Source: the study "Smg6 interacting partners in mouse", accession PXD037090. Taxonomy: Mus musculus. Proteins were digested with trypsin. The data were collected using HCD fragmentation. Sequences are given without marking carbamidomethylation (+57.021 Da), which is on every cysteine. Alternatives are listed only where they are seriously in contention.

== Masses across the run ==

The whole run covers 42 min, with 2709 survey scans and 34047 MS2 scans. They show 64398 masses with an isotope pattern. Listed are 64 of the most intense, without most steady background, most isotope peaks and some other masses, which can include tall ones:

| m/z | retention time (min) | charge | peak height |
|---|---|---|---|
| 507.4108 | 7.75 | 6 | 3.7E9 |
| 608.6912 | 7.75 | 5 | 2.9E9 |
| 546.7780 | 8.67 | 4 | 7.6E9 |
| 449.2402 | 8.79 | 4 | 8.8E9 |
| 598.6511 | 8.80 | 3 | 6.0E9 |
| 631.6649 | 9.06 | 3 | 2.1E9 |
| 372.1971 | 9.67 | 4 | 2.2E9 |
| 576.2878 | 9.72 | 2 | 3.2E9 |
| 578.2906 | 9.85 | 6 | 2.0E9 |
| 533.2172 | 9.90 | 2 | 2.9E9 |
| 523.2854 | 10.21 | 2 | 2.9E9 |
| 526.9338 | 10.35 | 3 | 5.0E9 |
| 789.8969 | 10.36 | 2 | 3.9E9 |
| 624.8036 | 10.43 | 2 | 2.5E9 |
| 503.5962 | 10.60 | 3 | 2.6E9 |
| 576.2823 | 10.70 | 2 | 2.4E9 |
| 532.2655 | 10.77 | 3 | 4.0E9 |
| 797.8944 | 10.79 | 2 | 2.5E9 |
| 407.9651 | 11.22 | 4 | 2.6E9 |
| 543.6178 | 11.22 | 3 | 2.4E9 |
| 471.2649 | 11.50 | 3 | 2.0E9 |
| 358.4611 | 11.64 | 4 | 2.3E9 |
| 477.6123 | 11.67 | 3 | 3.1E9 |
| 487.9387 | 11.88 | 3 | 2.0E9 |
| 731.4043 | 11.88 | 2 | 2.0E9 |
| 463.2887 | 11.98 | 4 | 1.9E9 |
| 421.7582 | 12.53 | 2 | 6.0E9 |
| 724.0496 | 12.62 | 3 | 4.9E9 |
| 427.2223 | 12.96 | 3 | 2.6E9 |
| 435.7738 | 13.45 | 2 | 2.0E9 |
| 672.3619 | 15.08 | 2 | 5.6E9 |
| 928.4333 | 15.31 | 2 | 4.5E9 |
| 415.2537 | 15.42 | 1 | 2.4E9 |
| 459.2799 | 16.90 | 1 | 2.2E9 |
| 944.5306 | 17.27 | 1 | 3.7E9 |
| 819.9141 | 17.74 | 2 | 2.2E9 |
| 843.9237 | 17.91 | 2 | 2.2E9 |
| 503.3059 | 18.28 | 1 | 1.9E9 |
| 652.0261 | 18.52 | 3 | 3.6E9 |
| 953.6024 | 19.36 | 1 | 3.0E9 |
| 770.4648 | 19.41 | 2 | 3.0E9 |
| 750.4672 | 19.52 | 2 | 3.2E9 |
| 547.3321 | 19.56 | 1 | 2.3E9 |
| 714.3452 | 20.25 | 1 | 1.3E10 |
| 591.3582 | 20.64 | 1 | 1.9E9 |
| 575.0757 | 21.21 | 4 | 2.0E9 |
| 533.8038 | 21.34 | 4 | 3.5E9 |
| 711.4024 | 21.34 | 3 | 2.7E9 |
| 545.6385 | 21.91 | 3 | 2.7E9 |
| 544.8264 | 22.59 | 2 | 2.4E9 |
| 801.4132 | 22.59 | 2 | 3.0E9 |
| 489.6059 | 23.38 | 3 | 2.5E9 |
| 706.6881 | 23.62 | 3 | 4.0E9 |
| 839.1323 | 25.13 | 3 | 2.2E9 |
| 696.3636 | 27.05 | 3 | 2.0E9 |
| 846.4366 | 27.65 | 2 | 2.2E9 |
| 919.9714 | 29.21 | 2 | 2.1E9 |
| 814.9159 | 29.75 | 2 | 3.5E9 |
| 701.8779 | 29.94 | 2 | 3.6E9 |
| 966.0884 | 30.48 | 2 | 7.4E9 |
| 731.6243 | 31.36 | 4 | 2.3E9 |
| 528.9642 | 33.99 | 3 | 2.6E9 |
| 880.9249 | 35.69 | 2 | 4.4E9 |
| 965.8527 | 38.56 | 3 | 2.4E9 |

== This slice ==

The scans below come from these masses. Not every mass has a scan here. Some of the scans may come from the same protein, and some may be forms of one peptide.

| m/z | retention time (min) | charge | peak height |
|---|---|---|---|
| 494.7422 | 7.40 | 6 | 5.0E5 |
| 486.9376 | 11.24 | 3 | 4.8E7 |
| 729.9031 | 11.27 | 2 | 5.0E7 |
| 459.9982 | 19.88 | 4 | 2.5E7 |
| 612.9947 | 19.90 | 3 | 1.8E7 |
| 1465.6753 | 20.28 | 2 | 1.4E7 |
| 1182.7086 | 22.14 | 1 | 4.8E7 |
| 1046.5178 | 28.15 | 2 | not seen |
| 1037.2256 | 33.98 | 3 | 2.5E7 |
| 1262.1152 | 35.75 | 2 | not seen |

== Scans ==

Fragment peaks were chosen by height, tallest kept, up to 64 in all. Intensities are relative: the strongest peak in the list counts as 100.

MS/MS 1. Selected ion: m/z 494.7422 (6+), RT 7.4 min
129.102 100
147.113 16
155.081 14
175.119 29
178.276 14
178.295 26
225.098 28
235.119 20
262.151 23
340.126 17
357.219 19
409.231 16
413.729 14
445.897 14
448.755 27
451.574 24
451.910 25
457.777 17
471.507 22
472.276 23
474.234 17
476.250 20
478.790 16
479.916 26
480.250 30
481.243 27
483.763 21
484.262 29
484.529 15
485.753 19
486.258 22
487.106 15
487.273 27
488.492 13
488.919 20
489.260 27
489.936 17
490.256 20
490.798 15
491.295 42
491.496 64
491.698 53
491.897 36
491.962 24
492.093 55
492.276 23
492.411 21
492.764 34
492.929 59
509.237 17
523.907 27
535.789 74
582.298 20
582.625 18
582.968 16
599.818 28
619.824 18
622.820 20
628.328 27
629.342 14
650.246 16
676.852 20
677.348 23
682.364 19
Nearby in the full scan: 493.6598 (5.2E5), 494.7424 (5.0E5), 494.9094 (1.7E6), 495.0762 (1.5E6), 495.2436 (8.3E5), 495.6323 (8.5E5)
Best match: SHDVKNGGESAHPAHSPGQSSPRPGVSQR, 90%
From: Ubiquitin carboxyl-terminal hydrolase 42 (Usp42, B2RQC2)
Fragment annotation:
535.789,y10^2+
175.119,y1
599.818,y11^2+
225.098,b2
628.328,y12^2+
448.755,y8^2+
451.910,y13^3+ 13C
451.574,y13^3+
677.348,y13^2+ 13C
492.276,y9^2+
483.763,y9-NH3^2+
676.852,y13^2+
582.298,y17^3+
619.824,y12-NH3^2+
340.126,b3

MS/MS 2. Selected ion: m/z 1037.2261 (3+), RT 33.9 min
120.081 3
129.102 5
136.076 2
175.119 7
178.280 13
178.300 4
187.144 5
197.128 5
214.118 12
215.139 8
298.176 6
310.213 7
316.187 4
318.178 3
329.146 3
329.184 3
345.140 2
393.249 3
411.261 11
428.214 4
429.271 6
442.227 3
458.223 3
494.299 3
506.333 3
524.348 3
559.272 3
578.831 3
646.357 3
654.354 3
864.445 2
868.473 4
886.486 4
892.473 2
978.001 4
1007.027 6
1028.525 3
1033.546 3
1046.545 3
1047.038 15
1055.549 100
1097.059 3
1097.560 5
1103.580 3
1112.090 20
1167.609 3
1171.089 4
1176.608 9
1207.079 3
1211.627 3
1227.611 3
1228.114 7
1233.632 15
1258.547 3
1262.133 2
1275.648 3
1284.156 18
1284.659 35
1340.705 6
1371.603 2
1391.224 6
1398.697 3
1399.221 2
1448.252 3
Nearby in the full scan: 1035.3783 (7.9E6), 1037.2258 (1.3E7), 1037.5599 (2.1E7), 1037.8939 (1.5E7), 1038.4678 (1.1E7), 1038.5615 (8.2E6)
Best match: ITITLTNELPPTSPTCLQFYNIIFRR at M+1, 90%
From: Piwi-like protein 1 (Piwil1, Q9JMB7)
Fragment annotation:
1055.549,y17^2+
1284.659,y21^2+ 13C
1112.090,y18^2+
1284.156,y21^2+
1047.038,y17-NH3^2+
1233.632,y20^2+
411.261,b4-H2O
1176.608,y19^2+
215.139,b2
310.213,b3-H2O
175.119,y1
298.176,int. TIT-H2O
1340.705,y22^2+
1391.224,y23^2+
1007.027,y16^2+
429.271,b4
187.144,a2
197.128,b2-H2O
886.486,b8
868.473,b8-H2O
316.187,int. TIT
1275.648,y21-NH3^2+
1046.545,y17-H2O^2+
1103.580,y18-NH3^2+
524.348,b5-H2O
120.081,imm. F
458.223,int. LTNE
1167.609,y19-H2O^2+
329.184,int. LTN
345.140,int. TNE
136.076,imm. Y

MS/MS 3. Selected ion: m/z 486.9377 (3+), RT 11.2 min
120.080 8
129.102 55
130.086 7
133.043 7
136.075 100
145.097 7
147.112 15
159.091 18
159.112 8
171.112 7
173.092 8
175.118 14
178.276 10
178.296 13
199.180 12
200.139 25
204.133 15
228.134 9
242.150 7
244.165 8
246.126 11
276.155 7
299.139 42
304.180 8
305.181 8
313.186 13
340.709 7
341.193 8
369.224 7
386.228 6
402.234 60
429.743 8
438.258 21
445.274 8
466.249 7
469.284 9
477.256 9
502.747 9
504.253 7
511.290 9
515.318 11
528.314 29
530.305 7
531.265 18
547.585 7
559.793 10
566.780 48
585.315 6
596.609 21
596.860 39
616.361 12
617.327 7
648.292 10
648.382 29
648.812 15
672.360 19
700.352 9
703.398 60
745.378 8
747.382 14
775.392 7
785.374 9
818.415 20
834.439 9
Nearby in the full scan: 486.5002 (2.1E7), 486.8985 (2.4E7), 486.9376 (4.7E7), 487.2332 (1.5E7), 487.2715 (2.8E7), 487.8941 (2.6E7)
Best match: LKASQPMSTLPSAK, 99%
From: Ly6/PLAUR domain-containing protein 4 (Lypd4, Q8BVP6)
Fragment annotation:
402.234,y4
703.398,y7
129.102,y1-H2O
528.314,b5
200.139,y2-H2O
147.112,y1
313.186,b6^2+
616.361,y6
515.318,y5
834.439,y8
511.290,b5-NH3
305.181,y3
304.180,b6-H2O^2+
466.249,y9^2+
130.086,y1-NH3

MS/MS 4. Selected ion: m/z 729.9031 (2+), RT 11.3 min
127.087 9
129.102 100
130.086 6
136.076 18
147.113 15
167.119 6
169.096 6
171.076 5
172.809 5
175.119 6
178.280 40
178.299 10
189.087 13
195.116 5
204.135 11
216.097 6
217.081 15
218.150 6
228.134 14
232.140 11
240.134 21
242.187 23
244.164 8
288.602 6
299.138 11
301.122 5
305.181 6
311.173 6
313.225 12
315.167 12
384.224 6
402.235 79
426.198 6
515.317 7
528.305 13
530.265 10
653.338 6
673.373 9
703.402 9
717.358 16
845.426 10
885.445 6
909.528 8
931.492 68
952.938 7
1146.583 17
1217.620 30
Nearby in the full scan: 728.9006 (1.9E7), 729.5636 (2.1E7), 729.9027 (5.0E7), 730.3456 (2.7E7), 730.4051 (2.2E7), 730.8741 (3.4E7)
Same neutral mass as scan 3, in a different charge state and at about the same time. The peaks in common include scan 3's y1, y3, y4, y5 and y7.
Best match: LKASQPMSTLPSAK, 99%
From: Ly6/PLAUR domain-containing protein 4 (Lypd4, Q8BVP6)
Fragment annotation:
129.102,y1-H2O
402.235,y4
931.492,y9
1217.620,y12
242.187,b2
1146.583,y11
147.113,y1
189.087,int. ST
313.225,b3
530.265,int. PMSTL
703.402,y7
515.317,y5
305.181,y3
216.097,int. SQ
130.086,y1-NH3
384.224,y4-H2O
218.150,y2
171.076,int. ST-H2O

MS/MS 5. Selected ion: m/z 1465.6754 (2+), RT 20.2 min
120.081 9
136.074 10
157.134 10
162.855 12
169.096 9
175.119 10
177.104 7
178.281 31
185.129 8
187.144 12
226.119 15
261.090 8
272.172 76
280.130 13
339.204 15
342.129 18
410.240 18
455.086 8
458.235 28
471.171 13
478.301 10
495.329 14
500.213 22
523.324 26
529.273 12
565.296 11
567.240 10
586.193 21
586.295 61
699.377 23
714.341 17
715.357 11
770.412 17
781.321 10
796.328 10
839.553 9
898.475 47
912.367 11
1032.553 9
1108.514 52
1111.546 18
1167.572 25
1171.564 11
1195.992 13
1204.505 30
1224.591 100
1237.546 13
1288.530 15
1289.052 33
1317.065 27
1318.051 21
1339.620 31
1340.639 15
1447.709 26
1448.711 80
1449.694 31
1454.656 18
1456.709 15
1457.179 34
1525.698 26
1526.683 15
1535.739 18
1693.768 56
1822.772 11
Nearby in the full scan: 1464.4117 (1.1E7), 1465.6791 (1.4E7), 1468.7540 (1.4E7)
Best match: ALLGPAPEDEDEPAADDGPGDQALGAGEPR, 90%
From: KIF-binding protein (Kifbp, Q6ZPU9)
Fragment annotation:
1224.591,y13
272.172,y2
586.295,y6
1693.768,y18
1108.514,b11
898.475,y9
1339.620,y14
1204.505,y24^2+
458.235,y4
1317.065,y27^2+
523.324,b6
1525.698,y16
1167.572,y12
699.377,y7
342.129,int. PED
1454.656,y15
770.412,y8
226.119,int. GPA
339.204,int. LGPA
495.329,a6
1237.546,b12
471.171,int. PEDE
1195.992,y24-NH3^2+
529.273,y5
175.119,y1
157.134,a2
169.096,int. PA
185.129,b2

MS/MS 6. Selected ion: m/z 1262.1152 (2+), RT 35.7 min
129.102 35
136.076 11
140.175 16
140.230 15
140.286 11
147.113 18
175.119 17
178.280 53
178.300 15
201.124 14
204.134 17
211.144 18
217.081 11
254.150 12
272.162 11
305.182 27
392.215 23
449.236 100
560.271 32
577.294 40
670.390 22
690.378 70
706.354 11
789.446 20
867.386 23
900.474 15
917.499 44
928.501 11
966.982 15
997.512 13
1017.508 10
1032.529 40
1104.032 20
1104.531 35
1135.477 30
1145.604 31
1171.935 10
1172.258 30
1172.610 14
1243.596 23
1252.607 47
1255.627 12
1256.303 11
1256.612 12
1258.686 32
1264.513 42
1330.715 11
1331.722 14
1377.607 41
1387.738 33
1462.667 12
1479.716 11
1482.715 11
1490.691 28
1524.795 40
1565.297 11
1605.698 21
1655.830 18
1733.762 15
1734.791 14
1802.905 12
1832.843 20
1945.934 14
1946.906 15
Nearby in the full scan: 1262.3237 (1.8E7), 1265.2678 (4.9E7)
Best match: LSDSSTEFMHEIIDQVLQGSTGK at M+1, 99%
From: Calmin (Clmn, Q8C5W0)
Fragment annotation:
449.236,y5
690.378,y7
1252.607,precursor-H2O^2+
917.499,y9
1264.513,b11
1377.607,b12
1524.795,y14
577.294,y6
1032.529,y10
129.102,y1-H2O
1104.531,y20^2+ 13C
1387.738,y13
560.271,y6-NH3
1258.686,y12
1145.604,y11
1135.477,b10
1490.691,b13
305.182,y3
392.215,y4
867.386,b8
1605.698,b14
1832.843,b16
1104.032,y20^2+
789.446,y8
1655.830,y15
147.113,y1
204.134,y2
1733.762,b15
900.474,y9-NH3
1945.934,b17
201.124,b2
1802.905,y16

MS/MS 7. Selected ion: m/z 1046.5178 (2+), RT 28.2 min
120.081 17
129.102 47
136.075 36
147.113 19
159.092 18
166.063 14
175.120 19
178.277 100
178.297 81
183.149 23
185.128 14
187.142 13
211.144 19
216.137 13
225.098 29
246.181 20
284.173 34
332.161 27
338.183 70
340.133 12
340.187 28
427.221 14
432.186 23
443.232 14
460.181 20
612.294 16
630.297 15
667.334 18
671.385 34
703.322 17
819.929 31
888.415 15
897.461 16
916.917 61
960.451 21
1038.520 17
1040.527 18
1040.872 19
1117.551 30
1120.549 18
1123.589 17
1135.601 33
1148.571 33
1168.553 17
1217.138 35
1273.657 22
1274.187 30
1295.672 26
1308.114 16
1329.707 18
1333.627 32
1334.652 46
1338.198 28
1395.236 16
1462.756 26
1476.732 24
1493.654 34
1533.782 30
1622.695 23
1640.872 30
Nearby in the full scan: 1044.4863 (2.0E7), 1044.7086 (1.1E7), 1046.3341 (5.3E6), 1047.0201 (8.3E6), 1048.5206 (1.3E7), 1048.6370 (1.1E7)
Best match: TGDWVAKWTSASMPWAAVK, 99%
From: Isoaspartyl peptidase/L-asparaginase (Asrgl1, Q8C0M9)
Fragment annotation:
129.102,y1-H2O
1334.652,y12
671.385,y6
1148.571,y11
1533.782,y14
1462.756,y13
432.186,a4
460.181,b4
246.181,y2
147.113,y1
159.092,imm. W
888.415,b16^2+
630.297,b6

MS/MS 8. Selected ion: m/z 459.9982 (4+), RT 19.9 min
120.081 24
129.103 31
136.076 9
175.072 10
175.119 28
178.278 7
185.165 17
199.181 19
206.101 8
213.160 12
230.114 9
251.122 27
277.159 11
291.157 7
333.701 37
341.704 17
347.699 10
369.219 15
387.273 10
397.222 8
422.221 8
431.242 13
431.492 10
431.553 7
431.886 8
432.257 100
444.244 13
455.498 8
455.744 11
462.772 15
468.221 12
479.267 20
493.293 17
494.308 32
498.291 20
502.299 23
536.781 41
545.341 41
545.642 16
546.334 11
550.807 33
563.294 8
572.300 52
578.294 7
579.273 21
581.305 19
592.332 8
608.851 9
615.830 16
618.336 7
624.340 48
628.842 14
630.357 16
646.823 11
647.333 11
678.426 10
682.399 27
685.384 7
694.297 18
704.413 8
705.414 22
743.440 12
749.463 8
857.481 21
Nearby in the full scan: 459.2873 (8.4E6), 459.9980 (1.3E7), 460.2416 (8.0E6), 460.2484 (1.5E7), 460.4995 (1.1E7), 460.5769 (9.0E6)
Best match: DSHKLLADFQHIGSIR, 99%
From: Ly6/PLAUR domain-containing protein 4 (Lypd4, Q8BVP6)
Fragment annotation:
432.257,y4
572.300,y10^2+
545.341,y5
536.781,y9^2+
175.119,y1
682.399,y6
120.081,imm. F
479.267,y8^2+
581.305,b5
341.704,y6^2+
545.642,y14^3+
628.842,y11^2+
431.242,y15^4+
468.221,b4
646.823,b11^2+
455.744,precursor-NH3^4+
175.072,a2
431.492,y15^4+ 13C
347.699,b6^2+
431.886,b11^3+ 13C
563.294,b5-H2O
455.498,precursor-H2O^4+
397.222,y7-NH3^2+
291.157,b5^2+
431.553,b11^3+
578.294,b10^2+
685.384,y12^2+
Probable second peptide in the scan: MFDKNLQDLVR/3 at m/z 460.24, with y3 387.273, y4 502.299, y5 630.357, y6 743.440, y7 857.481

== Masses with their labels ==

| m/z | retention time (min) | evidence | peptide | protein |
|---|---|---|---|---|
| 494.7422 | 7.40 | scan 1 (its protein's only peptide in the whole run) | SHDVKNGGESAHPAHSPGQSSPRPGVSQR | Usp42 (rests on one peptide) |
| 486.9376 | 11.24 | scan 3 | LKASQPMSTLPSAK | Lypd4 |
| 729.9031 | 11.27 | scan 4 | LKASQPMSTLPSAK | Lypd4 |
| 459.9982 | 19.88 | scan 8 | DSHKLLADFQHIGSIR | Lypd4 |
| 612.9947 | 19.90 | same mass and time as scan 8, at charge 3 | DSHKLLADFQHIGSIR | Lypd4 |
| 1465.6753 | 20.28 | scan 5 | ALLGPAPEDEDEPAADDGPGDQALGAGEPR | Kifbp |
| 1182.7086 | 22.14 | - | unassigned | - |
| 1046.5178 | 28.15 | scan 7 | TGDWVAKWTSASMPWAAVK | Asrgl1 |
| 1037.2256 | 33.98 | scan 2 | ITITLTNELPPTSPTCLQFYNIIFRR at M+1 | Piwil1 |
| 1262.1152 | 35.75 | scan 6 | LSDSSTEFMHEIIDQVLQGSTGK at M+1 | Clmn |

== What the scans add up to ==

- Scans 3, 4 and 8: 2 peptides of Ly6/PLAUR domain-containing protein 4 (Lypd4, Q8BVP6). These scans cover residues 127-140 and 194-209 of its 246 residues.